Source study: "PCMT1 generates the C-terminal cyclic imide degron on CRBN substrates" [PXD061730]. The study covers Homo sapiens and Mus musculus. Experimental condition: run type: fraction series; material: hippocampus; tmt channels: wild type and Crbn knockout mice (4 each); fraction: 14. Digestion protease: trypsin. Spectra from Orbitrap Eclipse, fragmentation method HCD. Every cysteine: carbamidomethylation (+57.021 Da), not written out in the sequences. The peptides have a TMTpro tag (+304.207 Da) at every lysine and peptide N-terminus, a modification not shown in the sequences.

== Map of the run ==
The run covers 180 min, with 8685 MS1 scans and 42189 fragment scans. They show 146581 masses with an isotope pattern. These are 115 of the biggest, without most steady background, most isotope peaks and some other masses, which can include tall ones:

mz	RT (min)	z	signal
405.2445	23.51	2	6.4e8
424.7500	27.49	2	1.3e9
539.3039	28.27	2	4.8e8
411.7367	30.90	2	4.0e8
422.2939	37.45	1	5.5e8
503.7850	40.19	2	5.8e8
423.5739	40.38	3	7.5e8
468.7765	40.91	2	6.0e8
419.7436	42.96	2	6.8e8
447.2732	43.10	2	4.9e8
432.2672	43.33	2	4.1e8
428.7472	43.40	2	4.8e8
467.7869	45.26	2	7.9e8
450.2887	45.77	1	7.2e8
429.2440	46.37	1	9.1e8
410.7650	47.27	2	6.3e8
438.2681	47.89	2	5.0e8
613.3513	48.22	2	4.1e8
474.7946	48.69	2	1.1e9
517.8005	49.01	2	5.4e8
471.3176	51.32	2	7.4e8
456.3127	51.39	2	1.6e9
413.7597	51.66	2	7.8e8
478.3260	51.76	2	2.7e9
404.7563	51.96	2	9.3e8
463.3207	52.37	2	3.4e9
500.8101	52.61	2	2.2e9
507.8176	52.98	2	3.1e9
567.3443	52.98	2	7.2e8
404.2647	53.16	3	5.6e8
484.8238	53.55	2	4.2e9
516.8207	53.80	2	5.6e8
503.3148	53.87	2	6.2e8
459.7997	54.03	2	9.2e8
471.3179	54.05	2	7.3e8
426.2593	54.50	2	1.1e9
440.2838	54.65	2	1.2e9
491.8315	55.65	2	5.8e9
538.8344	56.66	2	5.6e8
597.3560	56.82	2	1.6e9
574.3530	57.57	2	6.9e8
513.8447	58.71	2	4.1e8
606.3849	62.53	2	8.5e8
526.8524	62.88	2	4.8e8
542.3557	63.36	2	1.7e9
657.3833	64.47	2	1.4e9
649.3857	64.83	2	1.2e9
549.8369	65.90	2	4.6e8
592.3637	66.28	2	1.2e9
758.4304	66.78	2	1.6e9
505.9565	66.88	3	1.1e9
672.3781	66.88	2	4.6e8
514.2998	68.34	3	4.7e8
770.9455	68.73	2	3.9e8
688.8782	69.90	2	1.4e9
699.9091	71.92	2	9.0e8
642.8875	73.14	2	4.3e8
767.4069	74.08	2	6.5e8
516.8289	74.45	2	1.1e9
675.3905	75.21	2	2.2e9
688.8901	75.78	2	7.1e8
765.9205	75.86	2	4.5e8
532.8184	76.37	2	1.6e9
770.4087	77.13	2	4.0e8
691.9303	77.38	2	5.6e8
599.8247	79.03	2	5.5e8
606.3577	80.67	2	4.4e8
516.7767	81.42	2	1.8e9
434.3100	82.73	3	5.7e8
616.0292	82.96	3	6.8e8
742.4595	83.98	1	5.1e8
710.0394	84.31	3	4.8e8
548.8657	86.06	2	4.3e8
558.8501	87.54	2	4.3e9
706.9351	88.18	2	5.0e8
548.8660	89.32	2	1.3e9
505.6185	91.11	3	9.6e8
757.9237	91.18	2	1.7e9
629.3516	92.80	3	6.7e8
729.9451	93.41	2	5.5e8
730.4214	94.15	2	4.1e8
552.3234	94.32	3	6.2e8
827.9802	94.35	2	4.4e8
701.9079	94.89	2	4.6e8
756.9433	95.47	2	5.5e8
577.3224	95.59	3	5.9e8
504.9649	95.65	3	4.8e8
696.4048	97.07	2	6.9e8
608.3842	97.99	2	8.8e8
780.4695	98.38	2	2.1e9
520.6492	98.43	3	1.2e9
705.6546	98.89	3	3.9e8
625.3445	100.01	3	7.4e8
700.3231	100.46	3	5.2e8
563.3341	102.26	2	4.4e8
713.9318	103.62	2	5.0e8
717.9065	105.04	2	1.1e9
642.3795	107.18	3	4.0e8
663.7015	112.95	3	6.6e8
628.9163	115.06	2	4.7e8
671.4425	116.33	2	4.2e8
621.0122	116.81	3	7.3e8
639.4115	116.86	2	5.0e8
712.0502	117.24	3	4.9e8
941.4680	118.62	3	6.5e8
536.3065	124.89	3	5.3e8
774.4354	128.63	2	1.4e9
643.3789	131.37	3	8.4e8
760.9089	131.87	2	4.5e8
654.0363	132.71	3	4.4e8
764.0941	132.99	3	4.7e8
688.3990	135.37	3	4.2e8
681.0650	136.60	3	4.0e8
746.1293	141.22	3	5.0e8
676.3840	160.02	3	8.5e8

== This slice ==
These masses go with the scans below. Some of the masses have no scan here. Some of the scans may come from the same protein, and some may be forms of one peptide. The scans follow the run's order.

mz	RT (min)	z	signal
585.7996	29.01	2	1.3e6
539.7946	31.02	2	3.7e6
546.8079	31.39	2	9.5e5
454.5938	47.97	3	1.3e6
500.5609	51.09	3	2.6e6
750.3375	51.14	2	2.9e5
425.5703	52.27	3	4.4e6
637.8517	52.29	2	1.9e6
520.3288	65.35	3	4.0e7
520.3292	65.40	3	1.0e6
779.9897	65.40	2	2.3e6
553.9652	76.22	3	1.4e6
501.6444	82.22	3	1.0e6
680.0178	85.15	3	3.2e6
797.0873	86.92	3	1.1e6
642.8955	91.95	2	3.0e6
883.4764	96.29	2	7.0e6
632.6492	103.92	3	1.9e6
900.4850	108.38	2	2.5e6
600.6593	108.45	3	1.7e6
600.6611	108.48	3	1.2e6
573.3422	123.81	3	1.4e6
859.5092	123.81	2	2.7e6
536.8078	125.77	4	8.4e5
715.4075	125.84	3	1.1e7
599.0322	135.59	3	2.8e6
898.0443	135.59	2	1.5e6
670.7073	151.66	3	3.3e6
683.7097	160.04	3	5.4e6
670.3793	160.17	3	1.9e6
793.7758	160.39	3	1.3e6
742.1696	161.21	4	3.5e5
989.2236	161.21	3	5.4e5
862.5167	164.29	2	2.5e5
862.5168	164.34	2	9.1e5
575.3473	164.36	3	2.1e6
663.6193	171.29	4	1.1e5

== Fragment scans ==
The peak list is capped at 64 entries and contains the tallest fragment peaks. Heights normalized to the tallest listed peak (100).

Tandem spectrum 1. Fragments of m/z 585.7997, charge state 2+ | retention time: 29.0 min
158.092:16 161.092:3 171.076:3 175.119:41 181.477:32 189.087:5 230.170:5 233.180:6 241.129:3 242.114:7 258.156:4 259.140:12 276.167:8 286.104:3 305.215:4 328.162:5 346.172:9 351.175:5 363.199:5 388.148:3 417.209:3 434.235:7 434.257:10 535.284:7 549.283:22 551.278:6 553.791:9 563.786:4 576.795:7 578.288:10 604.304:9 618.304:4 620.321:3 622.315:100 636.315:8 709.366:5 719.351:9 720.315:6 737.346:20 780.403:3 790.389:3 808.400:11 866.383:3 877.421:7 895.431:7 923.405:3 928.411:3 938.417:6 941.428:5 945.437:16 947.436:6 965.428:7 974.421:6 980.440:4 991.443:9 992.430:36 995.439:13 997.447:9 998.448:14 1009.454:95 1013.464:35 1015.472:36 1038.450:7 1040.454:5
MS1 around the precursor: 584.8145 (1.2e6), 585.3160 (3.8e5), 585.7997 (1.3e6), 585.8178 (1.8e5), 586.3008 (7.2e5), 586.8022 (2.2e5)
Possible identities:
1) EDSTASTR: 0.99
Protein: Protein ELYS (Ahctf1, Q8CJF7)
Marked peaks: 158.092 (y1-NH3); 161.092 (internal ST-CO); 171.076 (internal ST-H2O); 175.119 (y1); 189.087 (internal ST); 258.156 (y2-H2O); 259.140 (y2-NH3); 276.167 (y2); 305.215 (cleaved tag); 346.172 (y3-NH3); 363.199 (y3); 417.209 (y4-NH3); 434.235 (y4); 434.257 (b1); 535.284 (y5); 549.283 (b2); 576.795 (precursor-H2O^2); 604.304 (y6-H2O); 618.304 (b3-H2O); 622.315 (y6); 636.315 (b3); 719.351 (b4-H2O); 720.315 (y7-NH3); 737.346 (y7); 780.403 (a5); 790.389 (b5-H2O); 808.400 (b5); 877.421 (b6-H2O); 895.431 (b6)

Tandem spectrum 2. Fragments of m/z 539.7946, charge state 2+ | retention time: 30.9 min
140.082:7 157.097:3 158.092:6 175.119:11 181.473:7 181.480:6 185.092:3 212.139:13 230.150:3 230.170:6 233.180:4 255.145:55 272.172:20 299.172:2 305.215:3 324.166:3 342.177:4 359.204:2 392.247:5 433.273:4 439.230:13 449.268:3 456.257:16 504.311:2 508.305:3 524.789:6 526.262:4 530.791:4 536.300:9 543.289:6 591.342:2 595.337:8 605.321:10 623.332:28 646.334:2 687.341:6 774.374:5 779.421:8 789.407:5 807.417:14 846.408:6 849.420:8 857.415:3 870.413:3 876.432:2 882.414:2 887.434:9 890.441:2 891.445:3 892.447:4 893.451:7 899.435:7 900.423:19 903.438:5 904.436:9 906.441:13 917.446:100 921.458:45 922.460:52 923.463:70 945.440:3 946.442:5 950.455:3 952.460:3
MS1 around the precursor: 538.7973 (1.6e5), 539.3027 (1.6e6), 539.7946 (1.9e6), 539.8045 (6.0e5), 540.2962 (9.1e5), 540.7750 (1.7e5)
Possible identities:
1) SGSSPSPR: 0.99
Protein: Anion exchange protein 3 (Slc4a3, P16283)
Marked peaks: 158.092 (y1-NH3); 175.119 (y1); 255.145 (y2-NH3); 272.172 (y2); 305.215 (cleaved tag); 342.177 (y3-NH3); 359.204 (y3); 392.247 (b1); 439.230 (y4-NH3); 449.268 (b2); 456.257 (y4); 508.305 (a3); 526.262 (y5-NH3); 530.791 (precursor-H2O^2); 536.300 (b3); 543.289 (y5); 595.337 (a4); 605.321 (b4-H2O); 623.332 (b4); 687.341 (y7); 779.421 (a6); 789.407 (b6-H2O); 807.417 (b6)

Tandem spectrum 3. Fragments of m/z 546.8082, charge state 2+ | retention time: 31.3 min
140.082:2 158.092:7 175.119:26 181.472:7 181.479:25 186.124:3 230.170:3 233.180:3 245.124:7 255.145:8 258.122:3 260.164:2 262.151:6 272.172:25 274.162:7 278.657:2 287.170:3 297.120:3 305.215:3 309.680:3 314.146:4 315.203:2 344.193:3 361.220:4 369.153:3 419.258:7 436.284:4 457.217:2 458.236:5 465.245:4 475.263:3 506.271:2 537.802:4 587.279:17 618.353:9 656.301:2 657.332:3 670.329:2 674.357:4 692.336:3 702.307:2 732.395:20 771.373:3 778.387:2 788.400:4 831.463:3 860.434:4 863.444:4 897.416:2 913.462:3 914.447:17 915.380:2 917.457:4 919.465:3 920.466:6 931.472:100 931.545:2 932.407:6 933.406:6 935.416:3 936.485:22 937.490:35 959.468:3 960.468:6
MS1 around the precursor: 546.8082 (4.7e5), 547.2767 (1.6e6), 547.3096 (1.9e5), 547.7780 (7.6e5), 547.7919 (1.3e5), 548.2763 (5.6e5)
Possible identities:
1) NQANVSR: 0.98
Protein: Disintegrin and metalloproteinase domain-containing protein 9 (Adam9, Q61072)
Marked peaks: 158.092 (y1-NH3); 175.119 (y1); 245.124 (y2-NH3); 262.151 (y2); 305.215 (cleaved tag); 314.146 (internal QAN); 344.193 (y3-NH3); 361.220 (y3); 419.258 (b1); 458.236 (y4-NH3); 475.263 (y4); 537.802 (precursor-H2O^2); 618.353 (b3); 657.332 (y6-NH3); 674.357 (y6); 732.395 (b4); 831.463 (b5)

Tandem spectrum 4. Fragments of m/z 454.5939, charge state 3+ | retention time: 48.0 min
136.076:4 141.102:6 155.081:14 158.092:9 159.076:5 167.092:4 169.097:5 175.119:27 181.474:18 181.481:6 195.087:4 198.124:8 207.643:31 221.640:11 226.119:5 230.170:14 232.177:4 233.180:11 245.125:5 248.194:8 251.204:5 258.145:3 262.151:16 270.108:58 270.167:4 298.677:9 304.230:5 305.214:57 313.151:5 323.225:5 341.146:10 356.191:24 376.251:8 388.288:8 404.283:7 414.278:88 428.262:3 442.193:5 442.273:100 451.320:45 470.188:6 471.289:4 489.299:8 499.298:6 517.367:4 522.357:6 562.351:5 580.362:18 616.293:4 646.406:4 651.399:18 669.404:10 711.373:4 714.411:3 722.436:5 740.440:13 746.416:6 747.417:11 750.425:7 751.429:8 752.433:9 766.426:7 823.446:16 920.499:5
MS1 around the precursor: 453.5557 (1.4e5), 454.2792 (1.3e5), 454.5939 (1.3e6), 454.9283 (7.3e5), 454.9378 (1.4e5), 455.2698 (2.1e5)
Possible identities:
1) HPGDAEK: 0.99
Protein: Dedicator of cytokinesis protein 3 (Dock3, Q8CIQ7)
Marked peaks: 155.081 (internal PG); 221.640 (b1^2); 270.108 (internal PGD); 270.167 (b2^2); 298.677 (b3^2); 305.214 (cleaved tag); 341.146 (internal PGDA); 356.191 (b4^2); 414.278 (a1); 442.273 (b1); 451.320 (y1); 470.188 (internal PGDAE); 562.351 (y2-H2O); 580.362 (y2); 651.399 (y3); 711.373 (b4); 766.426 (y4); 823.446 (y5); 920.499 (y6)

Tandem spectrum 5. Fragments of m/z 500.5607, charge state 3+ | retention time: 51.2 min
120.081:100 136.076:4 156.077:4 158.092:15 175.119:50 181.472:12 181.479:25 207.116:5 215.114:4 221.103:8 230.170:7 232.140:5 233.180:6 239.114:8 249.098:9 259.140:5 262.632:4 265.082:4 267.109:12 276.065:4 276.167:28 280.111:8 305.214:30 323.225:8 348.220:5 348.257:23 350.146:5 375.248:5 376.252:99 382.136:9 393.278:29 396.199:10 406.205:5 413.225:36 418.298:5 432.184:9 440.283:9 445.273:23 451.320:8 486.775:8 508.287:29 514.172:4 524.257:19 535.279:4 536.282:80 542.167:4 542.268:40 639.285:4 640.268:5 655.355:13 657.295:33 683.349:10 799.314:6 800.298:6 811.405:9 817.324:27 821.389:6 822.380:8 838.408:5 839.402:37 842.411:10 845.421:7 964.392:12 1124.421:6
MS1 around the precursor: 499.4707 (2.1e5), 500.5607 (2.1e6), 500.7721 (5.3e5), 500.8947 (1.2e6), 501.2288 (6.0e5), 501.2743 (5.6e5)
Possible identities:
1) ACFCDEHTR: 0.99
Protein: Zinc finger protein 330 (Znf330, Q922H9)
Marked peaks: 120.081 (immonium F); 158.092 (y1-NH3); 175.119 (y1); 207.116 (y3^2); 221.103 (internal HT-H2O); 239.114 (internal HT); 249.098 (internal EH-H2O); 259.140 (y2-NH3); 262.632 (y4-H2O^2); 267.109 (internal EH); 276.065 (internal CD); 276.167 (y2); 305.214 (cleaved tag); 348.257 (a1); 376.252 (b1); 382.136 (internal DEH); 396.199 (y3-NH3); 413.225 (y3); 508.287 (a2); 524.257 (y4-H2O); 536.282 (b2); 542.167 (internal CDEH); 542.268 (y4); 639.285 (y5-H2O); 640.268 (y5-NH3); 655.355 (a3); 657.295 (y5); 683.349 (b3); 799.314 (y6-H2O); 800.298 (y6-NH3); 817.324 (y6); 964.392 (y7); 1124.421 (y8)

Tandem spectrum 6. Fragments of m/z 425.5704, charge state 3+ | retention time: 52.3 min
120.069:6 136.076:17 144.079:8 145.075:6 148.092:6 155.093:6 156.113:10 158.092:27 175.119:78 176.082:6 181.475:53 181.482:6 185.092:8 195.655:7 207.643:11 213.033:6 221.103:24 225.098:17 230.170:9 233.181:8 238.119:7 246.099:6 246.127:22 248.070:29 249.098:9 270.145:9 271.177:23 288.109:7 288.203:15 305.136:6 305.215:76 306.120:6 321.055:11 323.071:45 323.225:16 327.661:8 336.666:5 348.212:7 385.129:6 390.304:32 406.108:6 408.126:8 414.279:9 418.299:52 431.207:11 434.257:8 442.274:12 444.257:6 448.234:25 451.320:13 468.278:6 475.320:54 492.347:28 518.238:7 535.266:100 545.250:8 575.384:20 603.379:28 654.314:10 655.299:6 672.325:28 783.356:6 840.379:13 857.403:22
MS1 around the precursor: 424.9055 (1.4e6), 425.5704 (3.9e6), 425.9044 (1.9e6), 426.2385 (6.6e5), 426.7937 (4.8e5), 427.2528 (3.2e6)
Possible identities:
1) LGQHSCLR: 0.99
Protein: Zinc finger protein 330 (Znf330, Q922H9)
Marked peaks: 158.092 (y1-NH3); 175.119 (y1); 225.098 (internal HS); 248.070 (internal SC); 271.177 (y2-NH3); 288.203 (y2); 305.215 (cleaved tag); 327.661 (y5-H2O^2); 336.666 (y5^2); 385.129 (internal HSC); 390.304 (a1); 418.299 (b1); 431.207 (y3-NH3); 448.234 (y3); 475.320 (b2); 518.238 (y4-NH3); 535.266 (y4); 575.384 (a3); 603.379 (b3); 654.314 (y5-H2O); 655.299 (y5-NH3); 672.325 (y5); 783.356 (y6-NH3); 840.379 (y7-NH3); 857.403 (y7)

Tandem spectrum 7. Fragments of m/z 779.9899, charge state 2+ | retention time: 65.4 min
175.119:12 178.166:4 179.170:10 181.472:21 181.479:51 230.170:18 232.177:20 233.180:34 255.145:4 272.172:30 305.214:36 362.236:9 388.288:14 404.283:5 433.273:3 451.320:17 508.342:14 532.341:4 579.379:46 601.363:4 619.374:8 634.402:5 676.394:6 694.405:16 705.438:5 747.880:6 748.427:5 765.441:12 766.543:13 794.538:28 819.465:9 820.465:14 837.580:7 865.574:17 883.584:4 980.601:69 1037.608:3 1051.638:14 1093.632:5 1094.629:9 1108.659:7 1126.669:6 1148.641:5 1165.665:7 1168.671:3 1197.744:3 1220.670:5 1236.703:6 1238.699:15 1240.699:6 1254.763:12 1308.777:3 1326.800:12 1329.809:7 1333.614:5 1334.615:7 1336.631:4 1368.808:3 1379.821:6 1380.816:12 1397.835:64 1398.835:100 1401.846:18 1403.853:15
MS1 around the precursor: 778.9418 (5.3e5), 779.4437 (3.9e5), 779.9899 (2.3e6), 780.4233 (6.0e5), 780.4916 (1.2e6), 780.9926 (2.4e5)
Possible identities:
1) GKADAGK: 0.99
Protein: Non-histone chromosomal protein HMG-17 (Hmgn2, P09602) (or a close relative)
Marked peaks: 305.214 (cleaved tag); 362.236 (b1); 451.320 (y1); 508.342 (y2); 579.379 (y3); 619.374 (internal KAD); 676.394 (y4-H2O); 694.405 (y4); 765.441 (y5); 766.543 (a2); 794.538 (b2); 837.580 (a3); 865.574 (b3); 980.601 (b4); 1051.638 (b5); 1108.659 (b6); 1197.744 (y6)

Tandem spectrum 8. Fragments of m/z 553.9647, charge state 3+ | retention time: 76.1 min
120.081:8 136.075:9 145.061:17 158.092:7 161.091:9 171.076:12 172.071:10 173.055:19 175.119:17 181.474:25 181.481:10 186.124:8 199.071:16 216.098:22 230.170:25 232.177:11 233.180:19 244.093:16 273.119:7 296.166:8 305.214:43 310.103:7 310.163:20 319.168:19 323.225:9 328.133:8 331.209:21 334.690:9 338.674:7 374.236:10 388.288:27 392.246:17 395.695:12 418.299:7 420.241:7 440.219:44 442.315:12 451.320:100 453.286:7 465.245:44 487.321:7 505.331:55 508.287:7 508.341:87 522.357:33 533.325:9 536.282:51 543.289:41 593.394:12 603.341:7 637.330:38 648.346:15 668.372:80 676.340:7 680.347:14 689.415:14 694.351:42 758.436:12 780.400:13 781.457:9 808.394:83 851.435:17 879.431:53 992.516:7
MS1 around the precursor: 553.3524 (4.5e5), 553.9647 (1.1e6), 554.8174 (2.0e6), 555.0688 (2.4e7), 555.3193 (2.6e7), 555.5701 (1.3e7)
Possible identities:
1) CATGNALCGK: 0.99
Protein: Disintegrin and metalloproteinase domain-containing protein 9 (Adam9, Q61072)
Marked peaks: 172.071 (internal GN); 273.119 (internal TGN); 305.214 (cleaved tag); 334.690 (y3^2); 451.320 (y1); 465.245 (b1); 508.287 (a2); 508.341 (y2); 536.282 (b2); 637.330 (b3); 668.372 (y3); 676.340 (b4-H2O); 694.351 (b4); 780.400 (a5); 781.457 (y4); 808.394 (b5); 851.435 (a6); 879.431 (b6); 992.516 (b7)

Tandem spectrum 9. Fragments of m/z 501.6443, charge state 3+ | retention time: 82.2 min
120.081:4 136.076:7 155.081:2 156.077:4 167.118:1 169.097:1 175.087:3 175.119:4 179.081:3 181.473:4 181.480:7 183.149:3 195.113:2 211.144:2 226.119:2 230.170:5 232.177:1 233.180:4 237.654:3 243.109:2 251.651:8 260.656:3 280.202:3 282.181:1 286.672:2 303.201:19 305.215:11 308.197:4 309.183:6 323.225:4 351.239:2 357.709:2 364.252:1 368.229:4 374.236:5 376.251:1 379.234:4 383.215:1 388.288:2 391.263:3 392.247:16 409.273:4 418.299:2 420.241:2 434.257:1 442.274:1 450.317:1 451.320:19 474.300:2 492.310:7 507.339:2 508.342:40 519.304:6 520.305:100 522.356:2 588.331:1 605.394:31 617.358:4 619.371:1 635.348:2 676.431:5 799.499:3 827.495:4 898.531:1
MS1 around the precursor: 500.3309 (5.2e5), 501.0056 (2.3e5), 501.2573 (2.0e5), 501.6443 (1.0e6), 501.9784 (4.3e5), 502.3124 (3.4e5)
Possible identities:
1) SQPPLAPGK: 0.99
Protein: AT-rich interactive domain-containing protein 1B (Arid1b, E9Q4N7)
Marked peaks: 155.081 (internal PG); 167.118 (internal PP-CO); 169.097 (internal AP); 183.149 (internal PL-CO); 195.113 (internal PP); 211.144 (internal PL); 226.119 (internal QP); 282.181 (internal PLA); 303.201 (y3^2); 305.215 (cleaved tag); 308.197 (internal PPL); 364.252 (a1); 379.234 (internal PPLA); 392.247 (b1); 451.320 (y1); 492.310 (y7^2); 508.342 (y2); 520.305 (b2); 605.394 (y3); 617.358 (b3); 676.431 (y4); 799.499 (a5); 827.495 (b5); 898.531 (b6)

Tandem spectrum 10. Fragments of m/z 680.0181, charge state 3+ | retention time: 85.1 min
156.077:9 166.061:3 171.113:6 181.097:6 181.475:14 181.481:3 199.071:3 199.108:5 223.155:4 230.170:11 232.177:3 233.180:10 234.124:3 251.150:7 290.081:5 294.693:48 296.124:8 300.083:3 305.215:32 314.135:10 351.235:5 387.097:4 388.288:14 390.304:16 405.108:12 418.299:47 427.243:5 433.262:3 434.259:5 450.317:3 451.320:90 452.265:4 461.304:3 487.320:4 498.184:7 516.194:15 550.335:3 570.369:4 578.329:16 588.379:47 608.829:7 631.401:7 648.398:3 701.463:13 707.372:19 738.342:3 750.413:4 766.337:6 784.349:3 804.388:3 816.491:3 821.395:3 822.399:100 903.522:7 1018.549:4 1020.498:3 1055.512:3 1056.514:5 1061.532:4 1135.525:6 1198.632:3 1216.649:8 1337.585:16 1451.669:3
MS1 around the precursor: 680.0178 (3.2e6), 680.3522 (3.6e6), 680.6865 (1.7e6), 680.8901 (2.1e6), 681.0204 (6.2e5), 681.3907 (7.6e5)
Possible identities:
1) ICEDPTDSDLHK: 0.99
Protein: RAS protein activator like 2 (Rasal2, E9PW37)
Marked peaks: 171.113 (internal PT-CO); 181.097 (internal PT-H2O); 199.108 (internal PT); 223.155 (internal LH-CO); 251.150 (internal LH); 290.081 (internal CE); 294.693 (y2^2); 296.124 (internal DPT-H2O); 305.215 (cleaved tag); 314.135 (internal DPT); 351.235 (y3^2); 387.097 (internal CED-H2O); 390.304 (a1); 405.108 (internal CED); 418.299 (b1); 451.320 (y1); 452.265 (y5^2); 516.194 (internal PTDSD); 550.335 (a2); 570.369 (y2-H2O); 578.329 (b2); 588.379 (y2); 608.829 (y8^2); 701.463 (y3); 707.372 (b3); 804.388 (b4-H2O); 816.491 (y4); 822.399 (b4); 903.522 (y5); 1018.549 (y6); 1020.498 (b6); 1135.525 (b7); 1198.632 (y8-H2O); 1216.649 (y8); 1337.585 (b9)

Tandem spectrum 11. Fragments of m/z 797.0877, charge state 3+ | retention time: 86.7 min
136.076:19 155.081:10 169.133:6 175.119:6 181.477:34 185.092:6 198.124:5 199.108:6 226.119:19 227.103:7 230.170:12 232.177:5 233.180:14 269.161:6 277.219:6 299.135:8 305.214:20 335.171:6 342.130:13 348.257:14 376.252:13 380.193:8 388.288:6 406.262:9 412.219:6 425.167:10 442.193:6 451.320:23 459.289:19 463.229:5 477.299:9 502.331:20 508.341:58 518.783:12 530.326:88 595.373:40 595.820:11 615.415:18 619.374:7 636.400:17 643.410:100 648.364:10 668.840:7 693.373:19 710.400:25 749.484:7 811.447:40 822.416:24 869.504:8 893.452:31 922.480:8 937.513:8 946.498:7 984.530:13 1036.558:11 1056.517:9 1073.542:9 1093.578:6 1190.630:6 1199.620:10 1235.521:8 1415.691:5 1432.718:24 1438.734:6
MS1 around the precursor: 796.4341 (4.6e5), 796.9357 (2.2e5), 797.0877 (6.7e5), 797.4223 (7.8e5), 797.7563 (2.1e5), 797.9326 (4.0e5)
Possible identities:
1) PGALPEDTNPGPQTDSGK: 0.99
Protein: AT-rich interactive domain-containing protein 1B (Arid1b, E9Q4N7)
Marked peaks: 155.081 (internal PG); 198.124 (internal PQ-CO); 199.108 (internal PE-CO); 226.119 (internal PQ); 227.103 (internal PE); 305.214 (cleaved tag); 342.130 (internal PED); 380.193 (internal PGPQ); 442.193 (internal PQTD); 451.320 (y1); 459.289 (b2); 502.331 (a3); 508.341 (y2); 518.783 (y7^2); 530.326 (b3); 595.373 (y3); 595.820 (y9^2); 615.415 (a4); 643.410 (b4); 693.373 (y4-NH3); 710.400 (y4); 811.447 (y5); 869.504 (b6); 922.480 (y6-NH3); 984.530 (b7); 1036.558 (y7); 1093.578 (y8); 1190.630 (y9); 1199.620 (b9)

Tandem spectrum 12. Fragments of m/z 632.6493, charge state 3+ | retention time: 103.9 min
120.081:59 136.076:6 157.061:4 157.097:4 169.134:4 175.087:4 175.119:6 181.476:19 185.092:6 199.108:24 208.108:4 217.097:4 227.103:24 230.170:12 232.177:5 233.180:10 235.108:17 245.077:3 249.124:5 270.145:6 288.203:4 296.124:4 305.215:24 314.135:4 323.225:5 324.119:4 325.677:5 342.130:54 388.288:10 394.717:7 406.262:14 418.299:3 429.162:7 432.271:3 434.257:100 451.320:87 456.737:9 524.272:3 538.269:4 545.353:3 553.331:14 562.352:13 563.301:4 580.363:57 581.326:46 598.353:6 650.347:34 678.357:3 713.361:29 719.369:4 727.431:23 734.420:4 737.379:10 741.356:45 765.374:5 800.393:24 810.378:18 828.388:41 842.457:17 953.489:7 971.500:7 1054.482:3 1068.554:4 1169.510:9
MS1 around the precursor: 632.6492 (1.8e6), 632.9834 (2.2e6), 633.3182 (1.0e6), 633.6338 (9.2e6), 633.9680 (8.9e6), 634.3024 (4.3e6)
Possible identities:
1) EFCSPEDFEK: 0.99
Protein: Chromobox protein homolog 6 (Cbx6, Q9DBY5)
Marked peaks: 120.081 (immonium F); 157.097 (internal SP-CO); 185.092 (internal SP); 199.108 (internal PE-CO); 227.103 (internal PE); 245.077 (internal ED); 296.124 (internal SPE-H2O); 305.215 (cleaved tag); 314.135 (internal SPE); 324.119 (internal PED-H2O); 342.130 (internal PED); 406.262 (a1); 429.162 (internal SPED); 434.257 (b1); 451.320 (y1); 553.331 (a2); 562.352 (y2-H2O); 580.363 (y2); 581.326 (b2); 713.361 (a3); 727.431 (y3); 741.356 (b3); 800.393 (a4); 810.378 (b4-H2O); 828.388 (b4); 842.457 (y4); 953.489 (y5-H2O); 971.500 (y5); 1054.482 (b6); 1068.554 (y6); 1169.510 (b7)

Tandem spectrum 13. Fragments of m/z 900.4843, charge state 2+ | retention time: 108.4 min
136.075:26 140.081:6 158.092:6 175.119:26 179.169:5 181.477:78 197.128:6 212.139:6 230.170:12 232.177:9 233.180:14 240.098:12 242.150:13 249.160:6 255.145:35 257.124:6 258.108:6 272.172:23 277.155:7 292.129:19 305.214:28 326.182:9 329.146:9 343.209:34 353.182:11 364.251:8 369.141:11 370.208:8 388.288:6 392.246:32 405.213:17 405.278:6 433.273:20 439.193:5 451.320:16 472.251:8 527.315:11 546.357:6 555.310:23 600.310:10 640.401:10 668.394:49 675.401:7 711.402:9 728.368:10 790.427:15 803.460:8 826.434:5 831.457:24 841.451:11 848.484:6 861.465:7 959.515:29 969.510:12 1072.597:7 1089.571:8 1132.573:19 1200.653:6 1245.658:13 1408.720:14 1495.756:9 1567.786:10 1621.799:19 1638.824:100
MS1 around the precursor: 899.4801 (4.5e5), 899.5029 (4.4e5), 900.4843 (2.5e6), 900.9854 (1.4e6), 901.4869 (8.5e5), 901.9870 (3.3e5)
Possible identities:
1) SYLYQLQQEAPR: 0.99
Protein: Beta-chimaerin (CHN2, P52757, Homo sapiens)
Marked peaks: 136.075 (immonium Y); 158.092 (y1-NH3); 175.119 (y1); 240.098 (internal QE-H2O); 242.150 (internal QL); 249.160 (internal YL-CO); 255.145 (y2-NH3); 257.124 (internal QQ); 258.108 (internal QE); 272.172 (y2); 277.155 (internal YL); 292.129 (internal YQ); 305.214 (cleaved tag); 326.182 (y3-NH3); 329.146 (internal QEA); 343.209 (y3); 364.251 (a1); 370.208 (internal QLQ); 392.246 (b1); 405.213 (internal LYQ); 472.251 (y4); 527.315 (a2); 555.310 (b2); 600.310 (y5); 640.401 (a3); 668.394 (b3); 728.368 (y6); 803.460 (a4); 831.457 (b4); 841.451 (y7); 959.515 (b5); 969.510 (y8); 1072.597 (b6); 1132.573 (y9); 1200.653 (b7); 1245.658 (y10); 1408.720 (y11)

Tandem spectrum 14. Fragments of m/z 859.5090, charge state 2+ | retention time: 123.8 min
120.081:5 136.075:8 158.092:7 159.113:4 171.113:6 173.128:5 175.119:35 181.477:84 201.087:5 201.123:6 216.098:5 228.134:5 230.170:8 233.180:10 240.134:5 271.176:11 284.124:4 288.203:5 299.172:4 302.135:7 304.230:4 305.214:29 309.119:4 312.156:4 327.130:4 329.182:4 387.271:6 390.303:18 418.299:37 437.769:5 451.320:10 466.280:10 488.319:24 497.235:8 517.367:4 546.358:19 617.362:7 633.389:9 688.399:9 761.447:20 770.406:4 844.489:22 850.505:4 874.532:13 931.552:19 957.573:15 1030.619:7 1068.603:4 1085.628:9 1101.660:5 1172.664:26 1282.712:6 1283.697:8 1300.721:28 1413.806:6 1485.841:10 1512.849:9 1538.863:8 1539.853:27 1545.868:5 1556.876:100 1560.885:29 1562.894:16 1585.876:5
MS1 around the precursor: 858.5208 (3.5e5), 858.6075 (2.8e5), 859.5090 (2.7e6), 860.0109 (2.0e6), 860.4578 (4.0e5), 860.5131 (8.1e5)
Possible identities:
1) LQSQLGVAETVLR: 0.99
Protein: FYVE and coiled-coil domain-containing protein 1 (Fyco1, Q8VDC1)
Marked peaks: 158.092 (y1-NH3); 171.113 (internal LG); 173.128 (internal TV-CO); 175.119 (y1); 201.087 (internal AE); 201.123 (internal TV); 216.098 (internal QS); 228.134 (internal GVA); 271.176 (y2-NH3); 284.124 (internal AET-H2O); 288.203 (y2); 299.172 (internal QLG); 302.135 (internal AET); 305.214 (cleaved tag); 329.182 (internal SQL); 387.271 (y3); 390.303 (a1); 418.299 (b1); 488.319 (y4); 546.358 (b2); 617.362 (y5); 633.389 (b3); 688.399 (y6); 761.447 (b4); 844.489 (y8); 850.505 (precursor-H2O^2); 874.532 (b5); 931.552 (b6); 957.573 (y9); 1030.619 (b7); 1068.603 (y10-NH3); 1085.628 (y10); 1101.660 (b8); 1172.664 (y11); 1282.712 (y12-H2O); 1283.697 (y12-NH3); 1300.721 (y12)

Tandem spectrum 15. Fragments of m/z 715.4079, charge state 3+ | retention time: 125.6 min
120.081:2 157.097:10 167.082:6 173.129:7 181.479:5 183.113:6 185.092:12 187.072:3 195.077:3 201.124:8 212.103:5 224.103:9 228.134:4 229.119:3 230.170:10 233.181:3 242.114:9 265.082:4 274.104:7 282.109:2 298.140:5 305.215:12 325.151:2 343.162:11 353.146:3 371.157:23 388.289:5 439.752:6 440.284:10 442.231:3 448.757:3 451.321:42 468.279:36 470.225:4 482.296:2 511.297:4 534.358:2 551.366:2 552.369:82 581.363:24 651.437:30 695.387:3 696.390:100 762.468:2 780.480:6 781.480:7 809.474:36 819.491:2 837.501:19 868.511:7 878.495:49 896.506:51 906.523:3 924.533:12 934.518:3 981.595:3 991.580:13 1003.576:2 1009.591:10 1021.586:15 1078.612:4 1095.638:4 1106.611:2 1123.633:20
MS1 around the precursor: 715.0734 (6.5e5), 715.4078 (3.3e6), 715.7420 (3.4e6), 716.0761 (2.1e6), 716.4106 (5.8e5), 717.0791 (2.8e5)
Possible identities:
1) YLDLSLNPSGEVTK: 0.99
Protein: CD166 antigen (Alcam, Q61490)
Marked peaks: 157.097 (internal PS-CO); 167.082 (internal PS-H2O); 173.129 (internal LS-CO); 183.113 (internal LS-H2O); 185.092 (internal PS); 187.072 (internal GE); 201.124 (internal LS); 212.103 (internal NP); 224.103 (internal PSG-H2O); 228.134 (internal LN); 229.119 (internal LD); 242.114 (internal PSG); 274.104 (internal SGE); 305.215 (cleaved tag); 371.157 (internal PSGE); 440.284 (a1); 451.321 (y1); 468.279 (b1); 470.225 (internal PSGEV); 511.297 (y7^2); 534.358 (y2-H2O); 552.369 (y2); 581.363 (b2); 651.437 (y3); 696.390 (b3); 762.468 (y4-H2O); 780.480 (y4); 781.480 (a4); 809.474 (b4); 819.491 (y5-H2O); 837.501 (y5); 868.511 (a5); 878.495 (b5-H2O); 896.506 (b5); 906.523 (y6-H2O); 924.533 (y6); 981.595 (a6); 991.580 (b6-H2O); 1003.576 (y7-H2O); 1009.591 (b6); 1021.586 (y7); 1095.638 (a7); 1106.611 (b7-NH3); 1123.633 (b7)

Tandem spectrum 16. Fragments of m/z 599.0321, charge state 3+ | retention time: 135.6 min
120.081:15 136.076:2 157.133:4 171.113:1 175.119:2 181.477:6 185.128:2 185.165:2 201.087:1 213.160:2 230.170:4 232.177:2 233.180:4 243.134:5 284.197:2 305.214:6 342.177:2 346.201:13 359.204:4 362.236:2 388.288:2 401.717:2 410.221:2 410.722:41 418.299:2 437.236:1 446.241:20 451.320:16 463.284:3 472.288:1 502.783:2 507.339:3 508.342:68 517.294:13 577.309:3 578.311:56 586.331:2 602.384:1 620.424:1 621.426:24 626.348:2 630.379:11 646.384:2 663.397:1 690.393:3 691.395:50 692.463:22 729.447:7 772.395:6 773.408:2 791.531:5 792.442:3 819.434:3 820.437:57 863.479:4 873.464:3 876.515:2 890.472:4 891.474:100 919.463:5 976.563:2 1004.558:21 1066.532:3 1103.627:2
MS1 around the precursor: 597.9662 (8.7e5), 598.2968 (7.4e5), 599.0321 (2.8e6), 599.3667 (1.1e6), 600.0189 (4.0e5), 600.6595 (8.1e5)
Possible identities:
1) GTDLEALVAIGK: 0.99
Protein: Neuroblastoma amplified sequence (Nbas, E9Q411)
Marked peaks: 157.133 (internal AL-CO); 171.113 (internal VA); 185.128 (internal AL); 185.165 (internal LV-CO); 201.087 (internal EA); 213.160 (internal LV); 243.134 (internal LE); 284.197 (internal ALV); 305.214 (cleaved tag); 362.236 (b1); 451.320 (y1); 463.284 (b2); 508.342 (y2); 578.311 (b3); 621.426 (y3); 663.397 (a4); 691.395 (b4); 692.463 (y4); 791.531 (y5); 792.442 (a5); 820.437 (b5); 863.479 (a6); 873.464 (b6-H2O); 891.474 (b6); 976.563 (a7); 1004.558 (b7); 1103.627 (b8)

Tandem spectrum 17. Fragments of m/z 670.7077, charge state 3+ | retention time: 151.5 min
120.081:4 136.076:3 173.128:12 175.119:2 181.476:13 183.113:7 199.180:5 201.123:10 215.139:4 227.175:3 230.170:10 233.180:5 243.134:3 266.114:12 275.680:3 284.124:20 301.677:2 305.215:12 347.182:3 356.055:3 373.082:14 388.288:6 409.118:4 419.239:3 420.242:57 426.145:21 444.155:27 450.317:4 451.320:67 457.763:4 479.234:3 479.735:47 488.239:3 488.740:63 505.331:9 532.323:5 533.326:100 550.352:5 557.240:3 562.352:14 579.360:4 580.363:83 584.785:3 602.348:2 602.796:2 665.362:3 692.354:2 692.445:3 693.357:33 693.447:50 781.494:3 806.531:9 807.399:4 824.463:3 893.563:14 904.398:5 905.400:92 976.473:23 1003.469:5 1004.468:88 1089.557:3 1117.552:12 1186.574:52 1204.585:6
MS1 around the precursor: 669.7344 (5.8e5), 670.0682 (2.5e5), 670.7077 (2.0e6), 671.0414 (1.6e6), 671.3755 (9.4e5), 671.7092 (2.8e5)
Possible identities:
1) DICN(-17.03)DVLSLLEK: 0.40
Protein: 14-3-3 protein zeta/delta (Ywhaz, P63101), if the peptide is right
Marked peaks: 173.128 (internal LS-CO); 183.113 (internal LS-H2O); 199.180 (internal LL-CO); 201.123 (internal LS); 215.139 (internal LE-CO); 227.175 (internal LL); 243.134 (internal LE); 305.215 (cleaved tag); 373.082 (internal CN(-17.03)D); 420.242 (b1); 451.320 (y1); 505.331 (a2); 533.326 (b2); 562.352 (y2-H2O); 580.363 (y2); 665.362 (a3); 693.357 (b3); 693.447 (y3); 806.531 (y4); 893.563 (y5); 905.400 (b5); 976.473 (a6); 1004.468 (b6); 1089.557 (a7); 1117.552 (b7); 1186.574 (b8-H2O); 1204.585 (b8)

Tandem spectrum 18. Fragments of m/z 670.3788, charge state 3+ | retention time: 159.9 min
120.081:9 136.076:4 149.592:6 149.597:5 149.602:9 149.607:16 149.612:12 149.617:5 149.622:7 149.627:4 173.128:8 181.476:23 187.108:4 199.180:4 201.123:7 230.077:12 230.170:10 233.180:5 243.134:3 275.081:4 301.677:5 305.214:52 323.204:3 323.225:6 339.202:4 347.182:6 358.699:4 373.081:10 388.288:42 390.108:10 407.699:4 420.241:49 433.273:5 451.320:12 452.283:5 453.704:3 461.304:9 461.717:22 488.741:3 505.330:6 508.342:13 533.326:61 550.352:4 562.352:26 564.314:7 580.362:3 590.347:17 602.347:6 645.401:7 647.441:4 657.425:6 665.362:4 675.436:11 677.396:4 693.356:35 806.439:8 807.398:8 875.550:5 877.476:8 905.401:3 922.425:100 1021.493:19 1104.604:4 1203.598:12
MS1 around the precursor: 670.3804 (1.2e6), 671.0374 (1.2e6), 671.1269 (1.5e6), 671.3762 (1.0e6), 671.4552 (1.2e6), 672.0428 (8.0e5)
Possible identities:
1) DICNDVLSLLE(-18.01)K: 0.75
2) DICNDVLS(-18.01)LLEK: 0.15
Same sequence; the site is what is uncertain.
Protein: 14-3-3 protein zeta/delta (Ywhaz, P63101)
Marked peaks, taking the likeliest candidate: 173.128 (internal LS-CO); 201.123 (internal LS); 230.077 (internal ND); 275.081 (internal CN); 305.214 (cleaved tag); 390.108 (internal CND); 420.241 (b1); 451.320 (y1); 505.330 (a2); 533.326 (b2); 562.352 (y2); 657.425 (y3-H2O); 665.362 (a3); 675.436 (y3); 693.356 (b3); 807.398 (b4); 875.550 (y5); 905.401 (b5-NH3); 922.425 (b5); 1021.493 (b6); 1203.598 (b8-H2O)

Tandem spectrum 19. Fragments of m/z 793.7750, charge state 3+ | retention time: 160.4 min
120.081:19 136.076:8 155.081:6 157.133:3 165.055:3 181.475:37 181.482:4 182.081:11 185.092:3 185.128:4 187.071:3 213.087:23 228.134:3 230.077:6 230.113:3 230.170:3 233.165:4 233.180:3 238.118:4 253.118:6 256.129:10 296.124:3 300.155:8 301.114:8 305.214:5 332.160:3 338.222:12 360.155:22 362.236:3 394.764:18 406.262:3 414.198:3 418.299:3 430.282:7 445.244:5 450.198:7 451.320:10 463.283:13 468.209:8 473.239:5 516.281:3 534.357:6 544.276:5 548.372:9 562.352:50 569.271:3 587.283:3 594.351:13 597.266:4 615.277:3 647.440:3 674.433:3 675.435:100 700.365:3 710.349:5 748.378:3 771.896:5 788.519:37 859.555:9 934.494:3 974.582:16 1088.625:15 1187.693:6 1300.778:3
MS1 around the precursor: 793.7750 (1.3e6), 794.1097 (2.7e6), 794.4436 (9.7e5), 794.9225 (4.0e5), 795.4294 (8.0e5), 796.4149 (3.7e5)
Possible identities:
1) GTVLLADNVIVPGTPDFLAY: 0.99
Protein: Catechol O-methyltransferase (Comt, O88587)
Marked peaks: 120.081 (immonium F); 136.076 (immonium Y); 155.081 (internal PG); 157.133 (internal LA-CO); 182.081 (y1); 185.092 (internal PD-CO); 185.128 (internal LA); 187.071 (internal AD); 213.087 (internal PD); 230.077 (internal DN); 238.118 (internal PGT-H2O); 253.118 (y2); 256.129 (internal PGT); 300.155 (internal LAD); 301.114 (internal ADN); 305.214 (cleaved tag); 360.155 (internal PDF); 362.236 (b1); 414.198 (internal LADN); 463.283 (b2); 468.209 (internal PGTPD); 473.239 (internal PDFL); 534.357 (a3); 544.276 (internal PDFLA); 562.352 (b3); 615.277 (internal PGTPDF); 647.440 (a4); 675.435 (b4); 788.519 (b5); 859.555 (b6); 974.582 (b7); 1088.625 (b8); 1187.693 (b9); 1300.778 (b10)

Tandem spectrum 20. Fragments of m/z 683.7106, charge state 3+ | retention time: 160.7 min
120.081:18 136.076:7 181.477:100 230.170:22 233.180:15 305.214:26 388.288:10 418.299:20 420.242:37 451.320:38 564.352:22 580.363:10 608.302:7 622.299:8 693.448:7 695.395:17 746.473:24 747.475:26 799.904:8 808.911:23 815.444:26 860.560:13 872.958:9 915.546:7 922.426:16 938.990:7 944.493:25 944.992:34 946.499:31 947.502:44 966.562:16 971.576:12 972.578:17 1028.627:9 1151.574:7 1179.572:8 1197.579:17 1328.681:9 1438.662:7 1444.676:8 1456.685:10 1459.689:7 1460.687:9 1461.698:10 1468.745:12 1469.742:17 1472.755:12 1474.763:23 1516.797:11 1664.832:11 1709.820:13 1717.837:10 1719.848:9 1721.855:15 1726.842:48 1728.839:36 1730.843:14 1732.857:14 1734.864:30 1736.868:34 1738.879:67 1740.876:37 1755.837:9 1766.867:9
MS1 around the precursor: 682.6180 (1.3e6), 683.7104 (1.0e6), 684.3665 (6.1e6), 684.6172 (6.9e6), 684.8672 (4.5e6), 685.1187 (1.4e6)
Possible identities: not identified

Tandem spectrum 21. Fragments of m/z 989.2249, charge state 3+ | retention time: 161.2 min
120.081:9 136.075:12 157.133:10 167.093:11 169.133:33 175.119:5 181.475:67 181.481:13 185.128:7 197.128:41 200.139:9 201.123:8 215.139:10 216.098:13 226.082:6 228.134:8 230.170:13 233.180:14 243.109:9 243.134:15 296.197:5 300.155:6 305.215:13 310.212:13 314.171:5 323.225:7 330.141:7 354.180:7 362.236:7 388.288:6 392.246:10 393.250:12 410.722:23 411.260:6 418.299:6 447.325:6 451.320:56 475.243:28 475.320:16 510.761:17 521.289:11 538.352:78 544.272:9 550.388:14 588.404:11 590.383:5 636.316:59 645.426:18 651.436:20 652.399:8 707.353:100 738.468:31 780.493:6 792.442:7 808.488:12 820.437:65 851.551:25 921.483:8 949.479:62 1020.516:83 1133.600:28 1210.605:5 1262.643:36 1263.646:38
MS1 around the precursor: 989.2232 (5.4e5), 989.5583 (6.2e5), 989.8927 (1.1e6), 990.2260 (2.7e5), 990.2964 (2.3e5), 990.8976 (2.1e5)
Possible identities:
1) SEDALEALEPVLTSQNILSISK: 0.99
Protein: Neuroblastoma amplified sequence (Nbas, E9Q411)
Marked peaks: 157.133 (internal AL-CO); 169.133 (internal PV-CO); 185.128 (internal AL); 197.128 (internal PV); 200.139 (internal NI-CO); 201.123 (internal LS); 215.139 (internal LT); 216.098 (internal SQ); 228.134 (internal NI); 243.109 (internal QN); 243.134 (internal LE); 300.155 (internal DAL); 305.215 (cleaved tag); 310.212 (internal PVL); 314.171 (internal ALE); 330.141 (internal SQN); 392.246 (b1); 411.260 (internal PVLT); 451.320 (y1); 521.289 (b2); 538.352 (y2); 636.316 (b3); 651.436 (y3); 707.353 (b4); 738.468 (y4); 792.442 (a5); 820.437 (b5); 851.551 (y5); 921.483 (a6); 949.479 (b6); 1020.516 (b7); 1133.600 (b8); 1262.643 (b9); 1263.646 (b9 M+1)

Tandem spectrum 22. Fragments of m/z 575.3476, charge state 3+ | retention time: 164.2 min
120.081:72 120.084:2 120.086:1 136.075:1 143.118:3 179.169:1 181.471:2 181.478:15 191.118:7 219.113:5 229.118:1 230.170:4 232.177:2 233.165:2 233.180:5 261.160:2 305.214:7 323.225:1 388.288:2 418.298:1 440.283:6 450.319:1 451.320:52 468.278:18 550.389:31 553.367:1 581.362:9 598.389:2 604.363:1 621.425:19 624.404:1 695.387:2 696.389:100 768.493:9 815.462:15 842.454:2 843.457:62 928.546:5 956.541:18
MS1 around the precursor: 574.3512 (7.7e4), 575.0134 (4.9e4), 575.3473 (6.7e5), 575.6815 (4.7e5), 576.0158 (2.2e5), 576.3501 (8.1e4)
Possible identities:
1) YLDFIFAVK: 0.99
Protein: Lysosome-associated membrane glycoprotein 2 (Lamp2, P17047)
Marked peaks: 120.081 (immonium F); 136.075 (immonium Y); 191.118 (internal FA-CO); 219.113 (internal FA); 229.118 (internal LD); 233.165 (internal FI-CO); 261.160 (internal FI); 305.214 (cleaved tag); 440.283 (a1); 451.320 (y1); 468.278 (b1); 550.389 (y2); 553.367 (a2); 581.362 (b2); 621.425 (y3); 696.389 (b3); 768.493 (y4); 815.462 (a4); 843.457 (b4); 928.546 (a5); 956.541 (b5)

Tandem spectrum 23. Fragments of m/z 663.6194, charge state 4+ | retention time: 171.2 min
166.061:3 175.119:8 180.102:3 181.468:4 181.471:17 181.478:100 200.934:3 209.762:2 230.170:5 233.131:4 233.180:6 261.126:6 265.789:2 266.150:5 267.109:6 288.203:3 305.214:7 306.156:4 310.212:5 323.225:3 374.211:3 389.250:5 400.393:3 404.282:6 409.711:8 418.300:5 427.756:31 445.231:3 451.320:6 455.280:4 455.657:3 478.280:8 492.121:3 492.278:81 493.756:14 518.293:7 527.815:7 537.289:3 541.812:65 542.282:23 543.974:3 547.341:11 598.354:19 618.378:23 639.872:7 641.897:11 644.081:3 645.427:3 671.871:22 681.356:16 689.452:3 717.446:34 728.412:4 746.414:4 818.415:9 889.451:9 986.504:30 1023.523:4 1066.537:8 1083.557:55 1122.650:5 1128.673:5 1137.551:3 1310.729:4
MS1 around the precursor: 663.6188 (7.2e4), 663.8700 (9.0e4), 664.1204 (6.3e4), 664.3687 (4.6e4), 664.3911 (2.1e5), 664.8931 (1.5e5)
Possible identities:
1) LEAVHEVLM(+15.99)LLPPAHYETLR: 0.99
Protein: Beta-chimaerin (CHN2, P52757, Homo sapiens)
Marked peaks: 175.119 (y1); 233.131 (internal LM(+15.99)-CO); 261.126 (internal LM(+15.99)); 266.150 (internal PPA); 267.109 (internal HE); 288.203 (y2); 305.214 (cleaved tag); 306.156 (internal PAH); 374.211 (internal LM(+15.99)L); 389.250 (y3); 409.711 (y6^2); 418.300 (b1); 427.756 (b5^2); 445.231 (y7^2); 492.278 (b6^2); 493.756 (y8^2); 518.293 (y4); 541.812 (b7^2); 542.282 (y9^2); 547.341 (b2); 598.354 (b8^2); 618.378 (b3); 671.871 (b9^2); 681.356 (y5); 689.452 (a4); 717.446 (b4); 728.412 (b10^2); 818.415 (y6); 889.451 (y7); 986.504 (y8); 1066.537 (y9-NH3); 1083.557 (y9)

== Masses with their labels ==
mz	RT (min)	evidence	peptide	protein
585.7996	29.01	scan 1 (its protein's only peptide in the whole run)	EDSTASTR	Ahctf1 (rests on one peptide)
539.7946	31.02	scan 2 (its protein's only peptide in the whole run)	SGSSPSPR	Slc4a3 (rests on one peptide)
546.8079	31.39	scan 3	NQANVSR	Adam9
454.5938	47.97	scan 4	HPGDAEK	Dock3
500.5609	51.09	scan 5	ACFCDEHTR	Znf330
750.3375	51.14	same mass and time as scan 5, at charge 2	ACFCDEHTR	Znf330
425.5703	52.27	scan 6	LGQHSCLR	Znf330
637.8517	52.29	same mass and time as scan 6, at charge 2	LGQHSCLR	Znf330
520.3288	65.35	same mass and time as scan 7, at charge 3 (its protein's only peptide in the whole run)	GKADAGK	Hmgn2 (or a close relative) (rests on one peptide)
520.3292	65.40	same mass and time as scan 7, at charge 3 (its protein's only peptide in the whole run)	GKADAGK	Hmgn2 (or a close relative) (rests on one peptide)
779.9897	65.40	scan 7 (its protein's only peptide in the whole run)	GKADAGK	Hmgn2 (or a close relative) (rests on one peptide)
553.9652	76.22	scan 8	CATGNALCGK	Adam9
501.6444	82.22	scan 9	SQPPLAPGK	Arid1b
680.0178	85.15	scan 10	ICEDPTDSDLHK	Rasal2
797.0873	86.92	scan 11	PGALPEDTNPGPQTDSGK	Arid1b
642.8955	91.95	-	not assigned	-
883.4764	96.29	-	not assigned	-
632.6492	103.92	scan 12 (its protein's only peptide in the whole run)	EFCSPEDFEK	Cbx6 (rests on one peptide)
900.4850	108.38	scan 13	SYLYQLQQEAPR	CHN2
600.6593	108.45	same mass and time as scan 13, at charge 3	SYLYQLQQEAPR	CHN2
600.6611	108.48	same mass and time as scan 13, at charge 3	SYLYQLQQEAPR	CHN2
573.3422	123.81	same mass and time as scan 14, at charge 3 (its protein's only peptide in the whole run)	LQSQLGVAETVLR	Fyco1 (rests on one peptide)
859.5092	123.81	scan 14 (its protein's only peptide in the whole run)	LQSQLGVAETVLR	Fyco1 (rests on one peptide)
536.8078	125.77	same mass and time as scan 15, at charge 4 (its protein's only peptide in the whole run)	YLDLSLNPSGEVTK	Alcam (rests on one peptide)
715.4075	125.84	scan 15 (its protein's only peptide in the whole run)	YLDLSLNPSGEVTK	Alcam (rests on one peptide)
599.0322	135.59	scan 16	GTDLEALVAIGK	Nbas
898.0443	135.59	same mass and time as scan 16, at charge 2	GTDLEALVAIGK	Nbas
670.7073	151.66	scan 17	DICN(-17.03)DVLSLLEK (only a guess)	Ywhaz, if the peptide is right
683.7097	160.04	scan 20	not assigned	-
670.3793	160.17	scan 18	DICNDVLSLLE(-18.01)K (site uncertain)	Ywhaz
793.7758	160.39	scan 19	GTVLLADNVIVPGTPDFLAY	Comt
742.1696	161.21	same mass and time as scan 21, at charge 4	SEDALEALEPVLTSQNILSISK	Nbas
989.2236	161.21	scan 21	SEDALEALEPVLTSQNILSISK	Nbas
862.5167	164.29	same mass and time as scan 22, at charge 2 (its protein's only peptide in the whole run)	YLDFIFAVK	Lamp2 (rests on one peptide)
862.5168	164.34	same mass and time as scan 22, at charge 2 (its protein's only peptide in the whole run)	YLDFIFAVK	Lamp2 (rests on one peptide)
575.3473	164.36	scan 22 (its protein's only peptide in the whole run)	YLDFIFAVK	Lamp2 (rests on one peptide)
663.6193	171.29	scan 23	LEAVHEVLM(+15.99)LLPPAHYETLR	CHN2

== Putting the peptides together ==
- Scans 3 and 8: 2 peptides of Disintegrin and metalloproteinase domain-containing protein 9 (Adam9, Q61072). These scans cover residues 563-572 and 739-745 of its 845 residues.
- Scans 5 and 6: 2 peptides of Zinc finger protein 330 (Znf330, Q922H9). These scans cover residues 181-188 and 191-199 of its 316 residues.
- Scans 9 and 11: 2 peptides of AT-rich interactive domain-containing protein 1B (Arid1b, E9Q4N7). These scans cover residues 717-725 and 1942-1959 of its 2306 residues.
- Scans 13 and 23: 2 peptides of Beta-chimaerin (CHN2, P52757, Homo sapiens). These scans cover residues 28-39 and 385-404 of its 468 residues.
- Scans 16 and 21: 2 peptides of Neuroblastoma amplified sequence (Nbas, E9Q411). These scans cover residues 608-619 and 1792-1813 of its 2356 residues.